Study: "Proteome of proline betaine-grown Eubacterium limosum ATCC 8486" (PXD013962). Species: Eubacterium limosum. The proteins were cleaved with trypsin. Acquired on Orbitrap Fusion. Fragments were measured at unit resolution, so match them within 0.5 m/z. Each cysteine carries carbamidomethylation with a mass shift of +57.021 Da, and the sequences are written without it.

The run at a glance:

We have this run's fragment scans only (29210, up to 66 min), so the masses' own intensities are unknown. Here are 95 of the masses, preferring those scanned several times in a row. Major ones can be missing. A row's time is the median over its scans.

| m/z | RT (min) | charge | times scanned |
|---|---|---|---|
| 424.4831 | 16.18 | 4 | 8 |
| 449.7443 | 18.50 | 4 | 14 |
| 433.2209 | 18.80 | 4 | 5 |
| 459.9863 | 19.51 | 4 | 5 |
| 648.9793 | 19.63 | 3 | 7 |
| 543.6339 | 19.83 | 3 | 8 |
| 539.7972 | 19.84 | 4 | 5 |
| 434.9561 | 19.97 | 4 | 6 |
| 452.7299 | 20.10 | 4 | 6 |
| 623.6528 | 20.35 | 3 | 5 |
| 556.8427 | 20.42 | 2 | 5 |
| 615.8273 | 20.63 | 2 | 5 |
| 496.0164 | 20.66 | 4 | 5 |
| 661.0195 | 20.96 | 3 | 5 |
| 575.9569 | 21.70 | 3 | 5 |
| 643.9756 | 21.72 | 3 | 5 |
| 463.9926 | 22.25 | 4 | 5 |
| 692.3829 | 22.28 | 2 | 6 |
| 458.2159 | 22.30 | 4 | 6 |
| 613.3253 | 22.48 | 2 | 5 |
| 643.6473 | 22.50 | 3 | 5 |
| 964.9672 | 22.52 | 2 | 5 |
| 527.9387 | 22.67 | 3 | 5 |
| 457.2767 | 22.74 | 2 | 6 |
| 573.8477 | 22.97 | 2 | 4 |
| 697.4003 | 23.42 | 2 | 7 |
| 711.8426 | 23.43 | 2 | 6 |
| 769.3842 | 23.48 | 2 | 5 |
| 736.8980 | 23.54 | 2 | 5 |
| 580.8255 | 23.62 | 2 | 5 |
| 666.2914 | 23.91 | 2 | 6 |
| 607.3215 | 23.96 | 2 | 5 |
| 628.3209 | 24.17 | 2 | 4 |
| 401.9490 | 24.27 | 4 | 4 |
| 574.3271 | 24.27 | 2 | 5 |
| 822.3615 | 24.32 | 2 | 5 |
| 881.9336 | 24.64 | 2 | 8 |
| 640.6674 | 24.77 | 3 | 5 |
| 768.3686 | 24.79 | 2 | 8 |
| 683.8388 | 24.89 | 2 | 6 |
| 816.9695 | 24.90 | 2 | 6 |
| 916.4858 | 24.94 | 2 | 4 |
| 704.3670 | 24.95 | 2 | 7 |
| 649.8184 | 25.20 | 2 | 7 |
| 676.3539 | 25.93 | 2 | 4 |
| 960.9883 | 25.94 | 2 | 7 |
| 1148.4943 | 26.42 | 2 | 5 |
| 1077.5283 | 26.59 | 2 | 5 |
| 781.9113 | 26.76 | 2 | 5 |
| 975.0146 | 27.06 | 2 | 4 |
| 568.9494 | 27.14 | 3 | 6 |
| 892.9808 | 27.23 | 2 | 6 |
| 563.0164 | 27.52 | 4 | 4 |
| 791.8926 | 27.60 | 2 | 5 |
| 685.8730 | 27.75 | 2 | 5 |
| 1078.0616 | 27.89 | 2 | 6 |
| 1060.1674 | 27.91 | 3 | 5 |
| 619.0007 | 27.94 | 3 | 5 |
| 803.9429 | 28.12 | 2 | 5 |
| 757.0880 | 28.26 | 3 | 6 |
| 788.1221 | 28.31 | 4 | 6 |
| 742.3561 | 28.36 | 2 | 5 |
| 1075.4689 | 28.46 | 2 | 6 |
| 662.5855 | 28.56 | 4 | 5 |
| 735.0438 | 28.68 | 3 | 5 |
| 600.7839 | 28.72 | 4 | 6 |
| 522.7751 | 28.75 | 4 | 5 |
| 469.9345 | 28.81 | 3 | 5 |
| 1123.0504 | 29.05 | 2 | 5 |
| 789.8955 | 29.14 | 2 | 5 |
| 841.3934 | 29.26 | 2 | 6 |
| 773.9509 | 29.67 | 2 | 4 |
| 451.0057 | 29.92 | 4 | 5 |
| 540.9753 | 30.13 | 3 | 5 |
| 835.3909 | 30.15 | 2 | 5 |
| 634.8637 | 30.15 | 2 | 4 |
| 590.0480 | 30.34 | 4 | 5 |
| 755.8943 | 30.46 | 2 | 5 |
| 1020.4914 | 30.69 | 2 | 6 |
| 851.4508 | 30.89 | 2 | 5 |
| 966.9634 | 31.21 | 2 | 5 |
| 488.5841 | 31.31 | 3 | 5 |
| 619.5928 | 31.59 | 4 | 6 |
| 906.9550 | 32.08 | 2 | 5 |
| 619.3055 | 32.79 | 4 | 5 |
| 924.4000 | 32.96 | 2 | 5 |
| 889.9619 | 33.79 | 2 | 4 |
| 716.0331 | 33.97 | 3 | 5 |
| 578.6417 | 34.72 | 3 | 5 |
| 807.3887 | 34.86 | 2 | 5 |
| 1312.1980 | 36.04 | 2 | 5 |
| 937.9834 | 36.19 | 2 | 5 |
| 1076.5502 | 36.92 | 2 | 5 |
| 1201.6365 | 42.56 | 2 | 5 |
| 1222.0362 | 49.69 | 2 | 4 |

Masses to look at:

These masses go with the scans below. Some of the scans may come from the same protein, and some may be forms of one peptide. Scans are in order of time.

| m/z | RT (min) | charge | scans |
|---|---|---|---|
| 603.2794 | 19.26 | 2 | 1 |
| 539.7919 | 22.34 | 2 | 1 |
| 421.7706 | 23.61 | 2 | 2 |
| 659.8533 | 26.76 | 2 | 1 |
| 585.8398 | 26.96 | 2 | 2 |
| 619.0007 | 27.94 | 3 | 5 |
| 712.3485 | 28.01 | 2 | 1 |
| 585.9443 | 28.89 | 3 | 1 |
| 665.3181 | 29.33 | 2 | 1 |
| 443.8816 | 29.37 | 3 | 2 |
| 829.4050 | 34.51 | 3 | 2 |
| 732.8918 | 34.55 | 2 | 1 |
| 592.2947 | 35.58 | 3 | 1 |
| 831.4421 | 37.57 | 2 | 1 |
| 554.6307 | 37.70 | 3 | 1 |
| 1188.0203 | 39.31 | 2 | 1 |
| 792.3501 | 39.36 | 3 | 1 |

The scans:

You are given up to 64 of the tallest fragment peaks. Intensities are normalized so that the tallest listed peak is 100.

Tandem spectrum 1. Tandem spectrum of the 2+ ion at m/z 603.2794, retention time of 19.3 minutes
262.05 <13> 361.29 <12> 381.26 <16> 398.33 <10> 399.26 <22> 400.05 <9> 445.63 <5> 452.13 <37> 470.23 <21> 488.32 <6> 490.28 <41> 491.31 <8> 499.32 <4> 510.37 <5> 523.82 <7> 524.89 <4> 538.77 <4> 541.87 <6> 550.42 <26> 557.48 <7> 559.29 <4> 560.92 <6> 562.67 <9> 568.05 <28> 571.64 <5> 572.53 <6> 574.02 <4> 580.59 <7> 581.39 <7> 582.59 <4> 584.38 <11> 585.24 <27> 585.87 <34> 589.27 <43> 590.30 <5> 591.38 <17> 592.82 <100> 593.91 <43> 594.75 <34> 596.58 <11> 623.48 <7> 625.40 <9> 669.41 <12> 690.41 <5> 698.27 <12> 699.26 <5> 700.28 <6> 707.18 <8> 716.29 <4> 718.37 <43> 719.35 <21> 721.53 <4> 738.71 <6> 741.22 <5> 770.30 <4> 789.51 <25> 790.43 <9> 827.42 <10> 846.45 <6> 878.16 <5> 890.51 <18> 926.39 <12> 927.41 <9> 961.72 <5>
Labelled peaks:
mz,ion
262.05,y2
361.29,y3
490.28,y4
589.27,y5
718.37,y6
789.51,y7
890.51,y8
510.37,y9²⁺
538.77,y10²⁺
488.32,b5
716.29,b7
700.28,y6-H2O
399.26,b4-H2O
470.23,b5-H2O
698.27,b7-H2O
827.42,b8-H2O
926.39,b9-H2O
491.31,y4 M+1
590.30,y5 M+1
699.26,b7-H2O M+1
719.35,y6 M+1
790.43,y7 M+1
927.41,b9-H2O M+1
Best candidate: EGETAEVEVDK - 99%
Source protein: Pyruvate carboxylase (PTZ04_14255, A0ABT5UR63)

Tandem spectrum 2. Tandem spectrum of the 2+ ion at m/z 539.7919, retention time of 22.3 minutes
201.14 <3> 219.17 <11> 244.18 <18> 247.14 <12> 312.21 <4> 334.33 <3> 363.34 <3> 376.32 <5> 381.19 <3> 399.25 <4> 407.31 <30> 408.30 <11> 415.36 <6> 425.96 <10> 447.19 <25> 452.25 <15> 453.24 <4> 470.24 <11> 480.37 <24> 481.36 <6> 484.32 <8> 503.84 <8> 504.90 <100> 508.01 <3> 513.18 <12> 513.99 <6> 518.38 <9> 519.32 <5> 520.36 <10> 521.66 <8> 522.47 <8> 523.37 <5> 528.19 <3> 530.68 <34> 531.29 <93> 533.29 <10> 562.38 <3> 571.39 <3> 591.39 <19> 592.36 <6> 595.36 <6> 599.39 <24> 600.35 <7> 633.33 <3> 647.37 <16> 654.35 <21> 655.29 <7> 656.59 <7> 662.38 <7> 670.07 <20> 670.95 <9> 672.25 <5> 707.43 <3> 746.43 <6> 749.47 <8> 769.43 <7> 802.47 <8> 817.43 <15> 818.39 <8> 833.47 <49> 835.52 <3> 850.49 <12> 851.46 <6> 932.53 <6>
Labelled peaks:
mz,ion
244.18,y2
407.31,y3
520.36,y4
591.39,y5
662.38,y6
749.47,y7
850.49,y8
425.96,y8²⁺
672.25,b7
835.52,b8
833.47,y8-NH3
312.21,b3-H2O
399.25,b4-H2O
470.24,b5-H2O
654.35,b7-H2O
817.43,b8-H2O
201.14,a2
530.68,parent-H2O²⁺
408.30,y3 M+1
592.36,y5 M+1
655.29,b7-H2O M+1
818.39,b8-H2O M+1
851.46,y8 M+1
Best candidate: EVTSAALYPK - 99%
Source protein: Pyruvate carboxylase (PTZ04_14255, A0ABT5UR63)

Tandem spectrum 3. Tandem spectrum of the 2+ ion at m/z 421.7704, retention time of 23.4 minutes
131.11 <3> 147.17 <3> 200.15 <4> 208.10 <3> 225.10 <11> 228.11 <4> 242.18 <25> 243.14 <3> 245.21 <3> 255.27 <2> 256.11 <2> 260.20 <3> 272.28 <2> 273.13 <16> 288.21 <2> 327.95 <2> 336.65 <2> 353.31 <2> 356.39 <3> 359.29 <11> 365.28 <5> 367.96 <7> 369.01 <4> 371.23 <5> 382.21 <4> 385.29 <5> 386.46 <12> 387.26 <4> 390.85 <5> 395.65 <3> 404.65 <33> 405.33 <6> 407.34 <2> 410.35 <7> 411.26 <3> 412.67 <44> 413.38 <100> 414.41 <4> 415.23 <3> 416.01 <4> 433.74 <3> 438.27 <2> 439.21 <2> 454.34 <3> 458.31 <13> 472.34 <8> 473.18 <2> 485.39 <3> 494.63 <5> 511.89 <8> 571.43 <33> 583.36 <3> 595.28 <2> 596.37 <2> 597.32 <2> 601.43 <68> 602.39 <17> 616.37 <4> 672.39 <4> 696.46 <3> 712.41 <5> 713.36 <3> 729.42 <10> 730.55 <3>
Labelled peaks:
mz,ion
147.17,y1
260.20,y2
359.29,y3
472.34,y4
601.43,y5
729.42,y6
242.18,b2
371.23,b3
696.46,b6
712.41,y6-NH3
225.10,b2-NH3
412.67,parent-H2O²⁺
473.18,y4 M+1
602.39,y5 M+1
713.36,y6-NH3 M+1
730.55,y6 M+1
Best candidate: LQEIVLK - 99%
Source protein: Pyruvate carboxylase (PTZ04_14255, A0ABT5UR63)

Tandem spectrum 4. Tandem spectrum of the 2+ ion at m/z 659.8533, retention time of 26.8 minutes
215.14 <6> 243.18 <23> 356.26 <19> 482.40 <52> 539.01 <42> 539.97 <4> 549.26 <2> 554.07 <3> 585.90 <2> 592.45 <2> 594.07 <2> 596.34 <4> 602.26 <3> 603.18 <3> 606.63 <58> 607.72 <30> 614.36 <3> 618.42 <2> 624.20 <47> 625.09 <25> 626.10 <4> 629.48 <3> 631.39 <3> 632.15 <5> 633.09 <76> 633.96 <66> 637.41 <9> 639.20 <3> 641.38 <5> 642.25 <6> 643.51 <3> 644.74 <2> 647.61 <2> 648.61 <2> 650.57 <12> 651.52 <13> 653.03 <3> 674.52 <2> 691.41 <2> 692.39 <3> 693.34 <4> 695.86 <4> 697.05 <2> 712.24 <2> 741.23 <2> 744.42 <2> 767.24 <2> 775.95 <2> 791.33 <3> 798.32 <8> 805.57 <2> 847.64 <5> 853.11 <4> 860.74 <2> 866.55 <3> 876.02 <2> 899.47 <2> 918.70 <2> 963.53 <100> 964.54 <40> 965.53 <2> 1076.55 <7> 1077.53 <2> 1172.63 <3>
Labelled peaks:
mz,ion
624.20,y5
866.55,y8
963.53,y9
482.40,y9²⁺
1076.55,y10
539.01,y10²⁺
243.18,b2
356.26,b3
1172.63,b11
549.26,b6-H2O
215.14,a2
650.57,parent-H2O²⁺
625.09,y5 M+1
964.54,y9 M+1
1077.53,y10 M+1
Best candidate: LEIPGGQYSNLK - 99%
Source protein: Pyruvate carboxylase (PTZ04_14255, A0ABT5UR63)

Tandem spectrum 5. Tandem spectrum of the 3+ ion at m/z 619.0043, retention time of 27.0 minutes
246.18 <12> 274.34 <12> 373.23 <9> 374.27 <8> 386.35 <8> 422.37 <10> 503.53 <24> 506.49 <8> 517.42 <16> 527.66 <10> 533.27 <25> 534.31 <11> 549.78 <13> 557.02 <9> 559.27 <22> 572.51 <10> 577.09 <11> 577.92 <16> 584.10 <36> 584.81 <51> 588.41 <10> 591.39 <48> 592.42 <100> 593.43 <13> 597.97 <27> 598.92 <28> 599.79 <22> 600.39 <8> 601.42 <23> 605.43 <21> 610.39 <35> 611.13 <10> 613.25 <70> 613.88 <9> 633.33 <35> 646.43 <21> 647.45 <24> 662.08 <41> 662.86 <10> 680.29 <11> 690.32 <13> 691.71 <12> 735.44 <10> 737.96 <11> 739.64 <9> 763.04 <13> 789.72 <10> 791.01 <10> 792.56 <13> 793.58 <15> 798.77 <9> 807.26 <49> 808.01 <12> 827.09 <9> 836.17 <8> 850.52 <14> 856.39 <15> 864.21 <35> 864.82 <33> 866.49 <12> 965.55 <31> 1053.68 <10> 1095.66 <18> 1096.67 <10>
Labelled peaks:
mz,ion
386.35,y3
533.27,y4
646.43,y5
793.58,y6
850.52,y7
1095.66,y10
807.26,y15²⁺
864.21,y16²⁺
647.45,b6
503.53,b10²⁺
662.08,b13²⁺
735.44,b14²⁺
792.56,b15²⁺
422.37,b4-NH3 or b8-H2O²⁺
613.25,parent-H2O³⁺
534.31,y4 M+1
1096.67,y10 M+1
Best candidate: KNPVAHLTGSGFIFNPR - 99%
Source protein: NUDIX hydrolase (B2M23_07410, A0AAC9QTJ6)

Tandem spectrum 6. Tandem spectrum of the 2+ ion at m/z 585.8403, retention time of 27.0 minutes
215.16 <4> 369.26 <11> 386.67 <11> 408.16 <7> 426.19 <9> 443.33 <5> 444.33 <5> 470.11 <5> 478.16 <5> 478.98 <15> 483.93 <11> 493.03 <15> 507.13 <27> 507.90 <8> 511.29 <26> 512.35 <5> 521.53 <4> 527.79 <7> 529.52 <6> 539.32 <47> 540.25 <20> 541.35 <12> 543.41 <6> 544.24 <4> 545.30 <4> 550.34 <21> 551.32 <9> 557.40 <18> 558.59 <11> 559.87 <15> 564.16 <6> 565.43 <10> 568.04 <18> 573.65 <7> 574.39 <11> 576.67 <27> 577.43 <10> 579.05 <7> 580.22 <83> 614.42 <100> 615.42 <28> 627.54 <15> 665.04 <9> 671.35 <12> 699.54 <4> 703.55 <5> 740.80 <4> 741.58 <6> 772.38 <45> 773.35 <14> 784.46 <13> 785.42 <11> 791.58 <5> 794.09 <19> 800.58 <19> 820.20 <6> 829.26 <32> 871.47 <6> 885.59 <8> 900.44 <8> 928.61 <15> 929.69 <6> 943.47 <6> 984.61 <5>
Labelled peaks:
mz,ion
614.42,y6
784.46,y8
871.47,y9
928.61,y10
521.53,y11²⁺
444.33,b5
557.40,b6
443.33,y4-NH3
369.26,b4-H2O
426.19,b5-H2O
539.32,b6-H2O
215.16,a2
540.25,b6-H2O M+1
615.42,y6 M+1
929.69,y10 M+1
Best candidate: EIGSGIPGTVLK - 99%
Source protein: Pyruvate carboxylase (PTZ04_14255, A0ABT5UR63)

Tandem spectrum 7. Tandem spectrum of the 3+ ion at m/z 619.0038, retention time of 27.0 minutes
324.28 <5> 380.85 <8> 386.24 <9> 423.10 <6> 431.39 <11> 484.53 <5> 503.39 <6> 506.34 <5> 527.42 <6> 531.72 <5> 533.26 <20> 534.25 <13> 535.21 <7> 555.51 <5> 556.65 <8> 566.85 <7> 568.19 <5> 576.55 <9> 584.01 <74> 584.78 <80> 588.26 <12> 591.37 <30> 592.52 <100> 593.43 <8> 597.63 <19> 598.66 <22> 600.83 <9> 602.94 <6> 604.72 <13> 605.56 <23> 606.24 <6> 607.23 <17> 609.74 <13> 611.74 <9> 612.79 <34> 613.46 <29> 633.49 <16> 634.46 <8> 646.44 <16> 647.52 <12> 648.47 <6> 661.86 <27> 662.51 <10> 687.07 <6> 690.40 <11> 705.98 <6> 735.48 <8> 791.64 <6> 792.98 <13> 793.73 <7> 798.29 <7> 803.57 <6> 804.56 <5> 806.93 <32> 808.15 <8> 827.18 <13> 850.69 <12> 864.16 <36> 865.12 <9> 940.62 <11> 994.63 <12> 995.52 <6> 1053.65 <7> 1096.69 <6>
The same precursor as scan 5 and at about the same time. Recurring here: scan 5's b13²⁺, b14²⁺, y3, y4, y5, y7, y15²⁺ and y16²⁺.
Labelled peaks:
mz,ion
386.24,y3
533.26,y4
646.44,y5
850.69,y7
994.63,y9
806.93,y15²⁺
864.16,y16²⁺
576.55,y16³⁺
380.85,b7²⁺
431.39,b8²⁺
503.39,b10²⁺
605.56,b12²⁺
661.86,b13²⁺
735.48,b14²⁺
613.46,parent-H2O³⁺
995.52,y9 M+1
Best candidate: KNPVAHLTGSGFIFNPR - 99%
Source protein: NUDIX hydrolase (B2M23_07410, A0AAC9QTJ6)

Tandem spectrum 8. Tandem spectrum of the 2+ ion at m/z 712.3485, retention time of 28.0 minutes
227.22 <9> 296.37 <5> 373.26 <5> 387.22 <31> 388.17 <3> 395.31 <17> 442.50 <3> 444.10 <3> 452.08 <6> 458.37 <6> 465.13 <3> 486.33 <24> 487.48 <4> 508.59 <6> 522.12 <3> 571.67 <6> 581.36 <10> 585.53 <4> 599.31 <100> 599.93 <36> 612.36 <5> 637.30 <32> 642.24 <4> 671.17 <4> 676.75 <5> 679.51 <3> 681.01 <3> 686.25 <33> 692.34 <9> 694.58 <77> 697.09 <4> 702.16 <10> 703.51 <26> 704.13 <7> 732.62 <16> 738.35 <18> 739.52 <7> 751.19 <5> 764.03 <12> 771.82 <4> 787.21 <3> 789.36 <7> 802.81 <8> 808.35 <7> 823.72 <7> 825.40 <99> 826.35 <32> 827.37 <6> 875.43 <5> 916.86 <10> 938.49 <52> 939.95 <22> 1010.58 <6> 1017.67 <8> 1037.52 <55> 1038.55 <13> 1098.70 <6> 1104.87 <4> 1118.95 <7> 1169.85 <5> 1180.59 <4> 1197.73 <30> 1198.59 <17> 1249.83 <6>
Labelled peaks:
mz,ion
637.30,y5
738.35,y6
825.40,y7
938.49,y8
1037.52,y9
1197.73,y10
227.22,b2
387.22,b3
486.33,b4
1017.67,b9
808.35,y7-NH3
1180.59,y10-NH3
581.36,b5-H2O
458.37,a4
599.31,b5 or y10²⁺
703.51,parent-H2O²⁺
388.17,b3 M+1
487.48,b4 M+1
739.52,y6 M+1
826.35,y7 M+1
1038.55,y9 M+1
1198.59,y10 M+1
Best candidate: IICVLSTDDTMR - 99%
Source protein: Transcriptional regulator (B2M23_11045, A0AAC9W3A5)

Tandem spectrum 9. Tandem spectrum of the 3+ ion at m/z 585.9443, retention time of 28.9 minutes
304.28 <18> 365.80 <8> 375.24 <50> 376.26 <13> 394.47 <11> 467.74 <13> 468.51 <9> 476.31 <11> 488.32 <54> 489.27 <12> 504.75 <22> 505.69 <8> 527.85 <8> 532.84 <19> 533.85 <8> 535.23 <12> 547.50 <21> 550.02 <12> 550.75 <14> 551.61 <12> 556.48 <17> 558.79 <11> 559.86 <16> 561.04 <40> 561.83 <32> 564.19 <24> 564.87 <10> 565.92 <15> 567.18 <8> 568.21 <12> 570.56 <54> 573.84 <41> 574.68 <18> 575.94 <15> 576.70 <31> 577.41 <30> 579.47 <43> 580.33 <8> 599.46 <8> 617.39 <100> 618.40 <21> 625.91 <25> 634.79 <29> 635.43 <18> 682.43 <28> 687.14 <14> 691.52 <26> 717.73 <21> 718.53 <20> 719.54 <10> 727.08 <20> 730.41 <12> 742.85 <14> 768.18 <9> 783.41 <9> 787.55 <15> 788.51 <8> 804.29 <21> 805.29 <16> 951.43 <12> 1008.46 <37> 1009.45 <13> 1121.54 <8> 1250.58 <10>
Labelled peaks:
mz,ion
304.28,y2
375.24,y3
488.32,y4
617.39,y5
730.41,y6
365.80,y6²⁺
787.55,y7
394.47,y7²⁺
467.74,y8²⁺
570.56,b9²⁺
634.79,b10²⁺
691.52,b11²⁺
727.08,b12²⁺
599.46,y5-H2O
804.29,b6-H2O
951.43,b7-H2O
476.31,b7-H2O²⁺
1008.46,b8-H2O
504.75,b8-H2O²⁺
1121.54,b9-H2O
1250.58,b10-H2O
625.91,b10-H2O²⁺
682.43,b11-H2O²⁺
376.26,y3 M+1
489.27,y4 M+1
618.40,y5 M+1
788.51,y7 M+1
1009.45,b8-H2O M+1
Best candidate: EEYRDEFGIELAER - 99%
Source protein: Pyruvate carboxylase (PTZ04_14255, A0ABT5UR63)

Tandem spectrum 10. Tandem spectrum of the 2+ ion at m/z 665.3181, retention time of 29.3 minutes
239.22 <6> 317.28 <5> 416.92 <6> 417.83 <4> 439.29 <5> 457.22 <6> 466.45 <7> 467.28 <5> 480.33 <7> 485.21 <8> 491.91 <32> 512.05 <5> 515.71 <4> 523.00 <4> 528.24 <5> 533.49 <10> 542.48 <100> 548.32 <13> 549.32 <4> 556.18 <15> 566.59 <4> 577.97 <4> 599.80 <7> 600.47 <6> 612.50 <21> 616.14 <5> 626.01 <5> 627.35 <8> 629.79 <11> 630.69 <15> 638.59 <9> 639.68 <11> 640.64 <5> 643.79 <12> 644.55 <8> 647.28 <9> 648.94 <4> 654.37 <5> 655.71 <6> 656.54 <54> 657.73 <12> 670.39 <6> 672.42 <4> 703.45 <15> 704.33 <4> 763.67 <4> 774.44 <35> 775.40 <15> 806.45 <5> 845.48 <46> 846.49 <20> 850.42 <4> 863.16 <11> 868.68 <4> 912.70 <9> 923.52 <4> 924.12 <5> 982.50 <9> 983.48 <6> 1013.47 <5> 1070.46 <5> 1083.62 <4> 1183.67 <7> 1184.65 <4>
Labelled peaks:
mz,ion
317.28,y3
480.33,y4
627.35,y5
774.44,y6
845.48,y7
982.50,y8
491.91,y8²⁺
1083.62,y9
542.48,y9²⁺
599.80,y10²⁺
485.21,b4
556.18,b5
703.45,b6
850.42,b7
1013.47,b8
1070.46,b9
1183.67,b10
533.49,y9-H2O²⁺
457.22,a4
528.24,a5
656.54,parent-H2O²⁺
704.33,b6 M+1
775.40,y6 M+1
846.49,y7 M+1
983.48,y8 M+1
1184.65,b10 M+1
Best candidate: MDTHAFFYGLK - 99%
Source protein: Pyruvate carboxylase (PTZ04_14255, A0ABT5UR63)

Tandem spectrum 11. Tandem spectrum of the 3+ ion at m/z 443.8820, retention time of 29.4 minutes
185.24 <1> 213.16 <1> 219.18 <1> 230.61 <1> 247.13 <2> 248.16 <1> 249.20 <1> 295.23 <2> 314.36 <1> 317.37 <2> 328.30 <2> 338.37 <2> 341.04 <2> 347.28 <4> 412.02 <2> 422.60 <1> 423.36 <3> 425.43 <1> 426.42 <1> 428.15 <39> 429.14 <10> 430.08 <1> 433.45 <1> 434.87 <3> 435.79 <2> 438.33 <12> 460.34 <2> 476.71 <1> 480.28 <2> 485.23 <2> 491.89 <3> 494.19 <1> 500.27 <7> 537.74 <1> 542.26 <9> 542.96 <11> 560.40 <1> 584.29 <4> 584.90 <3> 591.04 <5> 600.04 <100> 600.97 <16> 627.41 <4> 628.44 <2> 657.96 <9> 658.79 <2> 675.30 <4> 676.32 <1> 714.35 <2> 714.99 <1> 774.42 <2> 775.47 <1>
The same neutral mass as scan 10, at another charge and at about the same time. Recurring here: that scan's y4, y5, y6, y8²⁺, y9²⁺ and y10²⁺.
Labelled peaks:
mz,ion
480.28,y4
627.41,y5
774.42,y6
423.36,y7²⁺
491.89,y8²⁺
542.26,y9²⁺
600.04,y10²⁺
247.13,b2
438.33,parent-H2O³⁺
628.44,y5 M+1
775.47,y6 M+1
Best candidate: MDTHAFFYGLK - 99%
Source protein: Pyruvate carboxylase (PTZ04_14255, A0ABT5UR63)

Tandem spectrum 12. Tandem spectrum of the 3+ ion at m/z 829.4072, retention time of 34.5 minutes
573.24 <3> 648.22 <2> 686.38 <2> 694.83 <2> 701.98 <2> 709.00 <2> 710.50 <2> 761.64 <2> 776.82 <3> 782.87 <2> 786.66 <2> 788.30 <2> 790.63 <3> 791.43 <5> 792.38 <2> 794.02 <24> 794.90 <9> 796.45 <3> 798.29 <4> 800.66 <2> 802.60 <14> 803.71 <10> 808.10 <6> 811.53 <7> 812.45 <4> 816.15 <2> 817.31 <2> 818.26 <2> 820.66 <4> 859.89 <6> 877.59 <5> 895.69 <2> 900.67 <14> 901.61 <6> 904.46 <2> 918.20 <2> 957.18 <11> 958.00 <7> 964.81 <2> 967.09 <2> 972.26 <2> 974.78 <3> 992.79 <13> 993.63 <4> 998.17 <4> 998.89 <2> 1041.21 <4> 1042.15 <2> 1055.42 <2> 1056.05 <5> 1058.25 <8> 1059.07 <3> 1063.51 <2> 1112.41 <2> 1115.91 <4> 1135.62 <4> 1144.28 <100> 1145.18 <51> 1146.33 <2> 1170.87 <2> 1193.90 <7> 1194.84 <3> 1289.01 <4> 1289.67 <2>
Labelled peaks:
mz,ion
900.67,y15²⁺
957.18,y16²⁺
992.79,y17²⁺
1058.25,y18²⁺
1144.28,y20²⁺
573.24,b6
686.38,b7
859.89,b16²⁺
Best candidate: VVGDMAIFMVQNGLDKDNIYDK via the M+1 peak - 60% or VVGDMAIFMVQN(+0.98)GLDKDNIYDK - 35%
Source protein: Pyruvate carboxylase (PTZ04_14255, A0ABT5UR63)

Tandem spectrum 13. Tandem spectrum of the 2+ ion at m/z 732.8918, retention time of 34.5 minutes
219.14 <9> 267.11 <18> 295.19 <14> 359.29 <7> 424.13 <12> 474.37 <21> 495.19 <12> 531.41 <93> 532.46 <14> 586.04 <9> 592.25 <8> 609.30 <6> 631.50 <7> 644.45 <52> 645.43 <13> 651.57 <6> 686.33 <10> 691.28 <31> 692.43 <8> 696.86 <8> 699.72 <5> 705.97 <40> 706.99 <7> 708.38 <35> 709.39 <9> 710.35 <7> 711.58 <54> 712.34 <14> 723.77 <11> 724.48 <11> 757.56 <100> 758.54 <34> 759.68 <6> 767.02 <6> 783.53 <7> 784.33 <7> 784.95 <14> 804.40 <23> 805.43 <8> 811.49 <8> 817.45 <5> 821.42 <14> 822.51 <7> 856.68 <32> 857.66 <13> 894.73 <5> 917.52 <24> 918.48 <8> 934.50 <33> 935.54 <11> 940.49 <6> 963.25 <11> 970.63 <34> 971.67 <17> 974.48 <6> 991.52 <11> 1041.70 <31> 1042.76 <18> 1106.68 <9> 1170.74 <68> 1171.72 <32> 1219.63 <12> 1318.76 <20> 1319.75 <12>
Labelled peaks:
mz,ion
359.29,y3
474.37,y4
531.41,y5
644.45,y6
757.56,y7
856.68,y8
970.63,y9
1041.70,y10
1170.74,y11
586.04,y11²⁺
651.57,y12²⁺
295.19,b2
424.13,b3
495.19,b4
609.30,b5
708.38,b6
821.42,b7
934.50,b8
991.52,b9
1106.68,b10
1219.63,b11
1318.76,b12
592.25,b5-NH3
804.40,b7-NH3
917.52,b8-NH3
974.48,b9-NH3
267.11,a2
723.77,parent-H2O²⁺
532.46,y5 M+1
645.43,y6 M+1
709.39,b6 M+1
758.54,y7 M+1
805.43,b7-NH3 M+1
822.51,b7 M+1
857.66,y8 M+1
918.48,b8-NH3 M+1
935.54,b8 M+1
971.67,y9 M+1
1042.76,y10 M+1
1171.72,y11 M+1
1319.75,b12 M+1
Best candidate: YMEANVLLGDIVK - 99%
Source protein: Pyruvate carboxylase (PTZ04_14255, A0ABT5UR63)

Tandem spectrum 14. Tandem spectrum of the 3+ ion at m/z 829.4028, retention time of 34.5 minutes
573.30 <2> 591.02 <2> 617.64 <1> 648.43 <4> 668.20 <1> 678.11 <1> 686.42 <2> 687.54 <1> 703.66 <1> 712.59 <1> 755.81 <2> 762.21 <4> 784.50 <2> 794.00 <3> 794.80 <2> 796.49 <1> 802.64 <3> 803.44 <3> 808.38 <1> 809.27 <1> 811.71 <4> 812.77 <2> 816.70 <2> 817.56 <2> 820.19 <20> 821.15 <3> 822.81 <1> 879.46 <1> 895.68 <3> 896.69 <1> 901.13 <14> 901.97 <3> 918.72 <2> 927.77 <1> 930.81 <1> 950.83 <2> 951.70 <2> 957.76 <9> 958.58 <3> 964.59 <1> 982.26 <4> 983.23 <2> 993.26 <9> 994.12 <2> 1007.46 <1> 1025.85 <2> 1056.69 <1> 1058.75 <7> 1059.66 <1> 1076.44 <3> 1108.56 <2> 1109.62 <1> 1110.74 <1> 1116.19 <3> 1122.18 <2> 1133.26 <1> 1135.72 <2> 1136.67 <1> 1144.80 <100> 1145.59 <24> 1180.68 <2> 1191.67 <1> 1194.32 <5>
Labelled peaks:
mz,ion
648.43,y11²⁺
762.21,y13²⁺
901.13,y15²⁺
957.76,y16²⁺
993.26,y17²⁺
1058.75,y18²⁺
1116.19,y19²⁺
1144.80,y20²⁺
1194.32,y21²⁺
Best candidate: VVGDMAIFMVQN(+0.98)GLDKDNIYDK - 90% or VVGDMAIFMVQNGLDKDN(+0.98)IYDK - 5%
Source protein: Pyruvate carboxylase (PTZ04_14255, A0ABT5UR63)

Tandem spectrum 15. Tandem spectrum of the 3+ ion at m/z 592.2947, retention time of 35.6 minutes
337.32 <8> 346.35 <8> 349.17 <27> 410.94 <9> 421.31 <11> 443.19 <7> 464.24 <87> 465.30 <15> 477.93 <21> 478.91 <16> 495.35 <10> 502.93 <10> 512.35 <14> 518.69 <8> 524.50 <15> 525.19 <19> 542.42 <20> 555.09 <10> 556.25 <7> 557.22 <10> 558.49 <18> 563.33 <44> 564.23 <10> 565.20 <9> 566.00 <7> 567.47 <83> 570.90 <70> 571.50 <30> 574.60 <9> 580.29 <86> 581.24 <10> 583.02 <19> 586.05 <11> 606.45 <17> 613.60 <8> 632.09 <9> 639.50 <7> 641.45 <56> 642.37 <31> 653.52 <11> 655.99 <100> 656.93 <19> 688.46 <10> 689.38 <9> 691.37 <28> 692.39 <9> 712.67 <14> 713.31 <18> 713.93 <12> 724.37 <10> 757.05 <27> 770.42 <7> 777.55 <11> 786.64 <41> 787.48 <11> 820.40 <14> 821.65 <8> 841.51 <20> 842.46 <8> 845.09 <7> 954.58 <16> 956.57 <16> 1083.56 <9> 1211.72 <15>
Labelled peaks: none made
Best candidate: not identified

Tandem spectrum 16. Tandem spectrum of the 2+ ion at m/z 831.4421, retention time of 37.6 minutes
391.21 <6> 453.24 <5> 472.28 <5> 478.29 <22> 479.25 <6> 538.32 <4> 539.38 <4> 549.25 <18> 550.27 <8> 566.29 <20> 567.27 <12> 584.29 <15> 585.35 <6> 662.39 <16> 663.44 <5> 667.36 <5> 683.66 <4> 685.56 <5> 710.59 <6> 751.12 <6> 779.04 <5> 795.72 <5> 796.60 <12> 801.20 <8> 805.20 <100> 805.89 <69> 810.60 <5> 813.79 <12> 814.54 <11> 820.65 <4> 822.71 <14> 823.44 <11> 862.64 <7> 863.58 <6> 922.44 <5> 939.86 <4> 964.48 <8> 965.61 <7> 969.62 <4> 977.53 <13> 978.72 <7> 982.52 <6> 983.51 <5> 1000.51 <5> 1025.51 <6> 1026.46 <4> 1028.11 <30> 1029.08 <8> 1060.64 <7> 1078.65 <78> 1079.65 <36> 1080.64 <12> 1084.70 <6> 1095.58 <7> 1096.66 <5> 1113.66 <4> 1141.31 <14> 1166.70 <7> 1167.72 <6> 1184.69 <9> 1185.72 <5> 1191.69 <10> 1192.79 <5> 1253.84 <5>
Labelled peaks:
mz,ion
391.21,y3
478.29,y4
549.25,y5
662.39,y6
862.64,y8
977.53,y9
1078.65,y10
1191.69,y11
710.59,y13²⁺
584.29,b5
1000.51,b9
1113.66,b10
1184.69,b11
1060.64,y10-H2O
453.24,b4-H2O
566.29,b5-H2O
667.36,b6-H2O
982.52,b9-H2O
1095.58,b10-H2O
1166.70,b11-H2O
822.71,parent-H2O²⁺
479.25,y4 M+1
550.27,y5 M+1
585.35,b5 M+1
663.44,y6 M+1
978.72,y9 M+1
1079.65,y10 M+1
1185.72,b11 M+1
1192.79,y11 M+1
Best candidate: ELNNITDTVLASMLK - 99%
Source protein: Transcriptional regulator (B2M23_11045, A0AAC9W3A5)

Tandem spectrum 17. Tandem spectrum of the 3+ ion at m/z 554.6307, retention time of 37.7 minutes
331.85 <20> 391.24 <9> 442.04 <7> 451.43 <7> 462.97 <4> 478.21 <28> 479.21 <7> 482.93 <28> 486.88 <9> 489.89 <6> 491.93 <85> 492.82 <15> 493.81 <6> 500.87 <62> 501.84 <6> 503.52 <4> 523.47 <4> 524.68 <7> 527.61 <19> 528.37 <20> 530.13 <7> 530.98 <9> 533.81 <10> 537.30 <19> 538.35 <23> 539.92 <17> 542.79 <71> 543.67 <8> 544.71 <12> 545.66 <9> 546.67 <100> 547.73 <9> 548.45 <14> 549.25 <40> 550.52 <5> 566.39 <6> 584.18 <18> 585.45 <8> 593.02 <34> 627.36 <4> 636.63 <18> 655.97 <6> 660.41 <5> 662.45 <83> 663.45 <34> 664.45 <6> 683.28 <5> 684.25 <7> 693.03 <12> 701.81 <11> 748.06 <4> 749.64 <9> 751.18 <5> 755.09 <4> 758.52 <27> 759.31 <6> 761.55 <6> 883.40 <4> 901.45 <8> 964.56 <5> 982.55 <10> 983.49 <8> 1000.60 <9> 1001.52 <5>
Same neutral mass as scan 16, in a different charge state and at about the same time. Recurring here: that scan's b5, b9, y3, y4, y5 and y6.
Labelled peaks:
mz,ion
391.24,y3
478.21,y4
549.25,y5
662.45,y6
331.85,y6²⁺
761.55,y7
539.92,y10²⁺
584.18,b5
901.45,b8
1000.60,b9
500.87,b9²⁺
593.02,b11²⁺
636.63,b12²⁺
883.40,b8-H2O
491.93,b9-H2O²⁺
693.03,b13-H2O²⁺
749.64,b14-H2O²⁺
479.21,y4 M+1
663.45,y6 M+1
1001.52,b9 M+1
Best candidate: ELNNITDTVLASMLK - 90%
Source protein: Transcriptional regulator (B2M23_11045, A0AAC9W3A5)

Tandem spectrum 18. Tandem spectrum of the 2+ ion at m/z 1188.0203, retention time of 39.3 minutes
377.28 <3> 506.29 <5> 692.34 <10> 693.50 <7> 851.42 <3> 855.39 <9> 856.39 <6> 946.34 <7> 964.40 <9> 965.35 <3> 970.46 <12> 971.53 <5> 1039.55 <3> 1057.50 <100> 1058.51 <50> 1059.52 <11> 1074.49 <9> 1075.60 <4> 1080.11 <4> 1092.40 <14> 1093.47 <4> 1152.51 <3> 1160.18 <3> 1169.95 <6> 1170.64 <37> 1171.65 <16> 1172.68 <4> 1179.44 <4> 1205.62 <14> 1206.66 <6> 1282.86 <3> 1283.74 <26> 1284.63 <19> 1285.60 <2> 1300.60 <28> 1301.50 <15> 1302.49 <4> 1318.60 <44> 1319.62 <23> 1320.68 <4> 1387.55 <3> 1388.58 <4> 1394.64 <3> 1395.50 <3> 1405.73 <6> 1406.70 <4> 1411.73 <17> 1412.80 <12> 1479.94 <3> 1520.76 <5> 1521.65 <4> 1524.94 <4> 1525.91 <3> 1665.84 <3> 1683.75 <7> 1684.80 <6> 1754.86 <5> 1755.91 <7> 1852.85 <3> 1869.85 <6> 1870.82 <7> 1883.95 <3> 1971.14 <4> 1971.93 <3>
Labelled peaks:
mz,ion
377.28,y3
506.29,y4
692.34,y5
855.39,y6
970.46,y7
1057.50,y8
1170.64,y9
1283.74,y10
1411.73,y11
1524.94,y12
1754.86,y14
1883.95,y15
1080.11,y18²⁺
851.42,b8
964.40,b9
1092.40,b10
1205.62,b11
1318.60,b12
1405.73,b13
1520.76,b14
1683.75,b15
1869.85,b16
1039.55,y8-H2O
1152.51,y9-H2O
1394.64,y11-NH3
946.34,b9-H2O
1074.49,b10-H2O
1300.60,b12-H2O
1387.55,b13-H2O
1388.58,b13-NH3
1665.84,b15-H2O
1852.85,b16-NH3
856.39,y6 M+1
965.35,b9 M+1
971.53,y7 M+1
1058.51,y8 M+1
1075.60,b10-H2O M+1
1093.47,b10 M+1
1171.65,y9 M+1
1206.66,b11 M+1
1284.63,y10 M+1
1301.50,b12-H2O M+1
1319.62,b12 M+1
1395.50,y11-NH3 M+1
1406.70,b13 M+1
1412.80,y11 M+1
1521.65,b14 M+1
1525.91,y12 M+1
1684.80,b15 M+1
1755.91,y14 M+1
1870.82,b16 M+1
Best candidate: DTGMSEDDLQLISDYWETTR - 99%
Source protein: Pyruvate carboxylase (PTZ04_14255, A0ABT5UR63)

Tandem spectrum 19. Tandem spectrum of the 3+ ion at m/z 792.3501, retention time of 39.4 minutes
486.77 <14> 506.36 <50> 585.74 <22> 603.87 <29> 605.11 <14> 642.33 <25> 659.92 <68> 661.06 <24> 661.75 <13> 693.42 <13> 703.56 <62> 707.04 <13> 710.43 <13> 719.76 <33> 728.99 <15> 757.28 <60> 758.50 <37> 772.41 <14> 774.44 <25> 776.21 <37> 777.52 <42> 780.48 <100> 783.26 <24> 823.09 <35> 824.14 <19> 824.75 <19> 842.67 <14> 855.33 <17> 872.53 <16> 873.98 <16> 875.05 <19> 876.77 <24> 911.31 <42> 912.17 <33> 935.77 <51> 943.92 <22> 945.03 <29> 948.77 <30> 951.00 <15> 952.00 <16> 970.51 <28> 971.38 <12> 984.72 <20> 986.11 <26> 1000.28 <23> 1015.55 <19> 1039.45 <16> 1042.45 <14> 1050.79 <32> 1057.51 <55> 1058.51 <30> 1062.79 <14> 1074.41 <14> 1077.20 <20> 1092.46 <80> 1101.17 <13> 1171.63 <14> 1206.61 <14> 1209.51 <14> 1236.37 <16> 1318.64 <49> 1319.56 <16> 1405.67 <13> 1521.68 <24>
The same neutral mass as scan 18, in a different charge state and at about the same time. Recurring here: scan 18's b10, b12, b13, y4, y6, y7 and y8.
Labelled peaks:
mz,ion
506.36,y4
855.33,y6
970.51,y7
1057.51,y8
642.33,y10²⁺
986.11,y16²⁺
1092.46,b10
1318.64,b12
659.92,b12²⁺
1405.67,b13
703.56,b13²⁺
842.67,b15²⁺
935.77,b16²⁺
1000.28,b17²⁺
1050.79,b18²⁺
1101.17,b19²⁺
1074.41,b10-H2O
971.38,y7 M+1
1058.51,y8 M+1
1319.56,b12 M+1
Best candidate: DTGMSEDDLQLISDYWETTR - 90%
Source protein: Pyruvate carboxylase (PTZ04_14255, A0ABT5UR63)

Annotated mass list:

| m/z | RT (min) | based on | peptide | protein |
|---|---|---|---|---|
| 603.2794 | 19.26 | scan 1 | EGETAEVEVDK | Pyruvate carboxylase (A0ABT5UR63) |
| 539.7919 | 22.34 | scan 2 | EVTSAALYPK | Pyruvate carboxylase (A0ABT5UR63) |
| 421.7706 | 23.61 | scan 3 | LQEIVLK | Pyruvate carboxylase (A0ABT5UR63) |
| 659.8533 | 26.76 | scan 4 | LEIPGGQYSNLK | Pyruvate carboxylase (A0ABT5UR63) |
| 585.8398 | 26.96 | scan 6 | EIGSGIPGTVLK | Pyruvate carboxylase (A0ABT5UR63) |
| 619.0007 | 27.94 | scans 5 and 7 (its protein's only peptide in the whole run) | KNPVAHLTGSGFIFNPR | NUDIX hydrolase (A0AAC9QTJ6) (rests on one peptide) |
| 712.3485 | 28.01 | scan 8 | IICVLSTDDTMR | Transcriptional regulator (A0AAC9W3A5) |
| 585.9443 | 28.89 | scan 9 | EEYRDEFGIELAER | Pyruvate carboxylase (A0ABT5UR63) |
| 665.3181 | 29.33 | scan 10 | MDTHAFFYGLK | Pyruvate carboxylase (A0ABT5UR63) |
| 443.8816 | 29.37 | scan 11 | MDTHAFFYGLK | Pyruvate carboxylase (A0ABT5UR63) |
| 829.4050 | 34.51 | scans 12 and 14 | VVGDMAIFMVQN(+0.98)GLDKDNIYDK (site uncertain) | Pyruvate carboxylase (A0ABT5UR63) |
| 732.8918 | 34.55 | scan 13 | YMEANVLLGDIVK | Pyruvate carboxylase (A0ABT5UR63) |
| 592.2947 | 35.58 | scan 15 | not assigned | - |
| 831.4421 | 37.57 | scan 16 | ELNNITDTVLASMLK | Transcriptional regulator (A0AAC9W3A5) |
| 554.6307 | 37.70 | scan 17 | ELNNITDTVLASMLK | Transcriptional regulator (A0AAC9W3A5) |
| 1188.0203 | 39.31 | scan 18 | DTGMSEDDLQLISDYWETTR | Pyruvate carboxylase (A0ABT5UR63) |
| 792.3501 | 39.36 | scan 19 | DTGMSEDDLQLISDYWETTR | Pyruvate carboxylase (A0ABT5UR63) |

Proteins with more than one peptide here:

- Scans 1, 2, 3, 4, 6, 9, 10, 11, 12, 13, 14, 18 and 19: 10 peptides of Pyruvate carboxylase (PTZ04_14255, A0ABT5UR63). These scans cover residues 787-806, 826-837, 856-868, 875-896, 925-931, 954-977, 995-1016 and 1075-1086 of its 1142 residues.
- Scans 8, 16 and 17: 2 peptides of Transcriptional regulator (B2M23_11045, A0AAC9W3A5). These scans cover residues 30-41 and 48-62 of its 126 residues.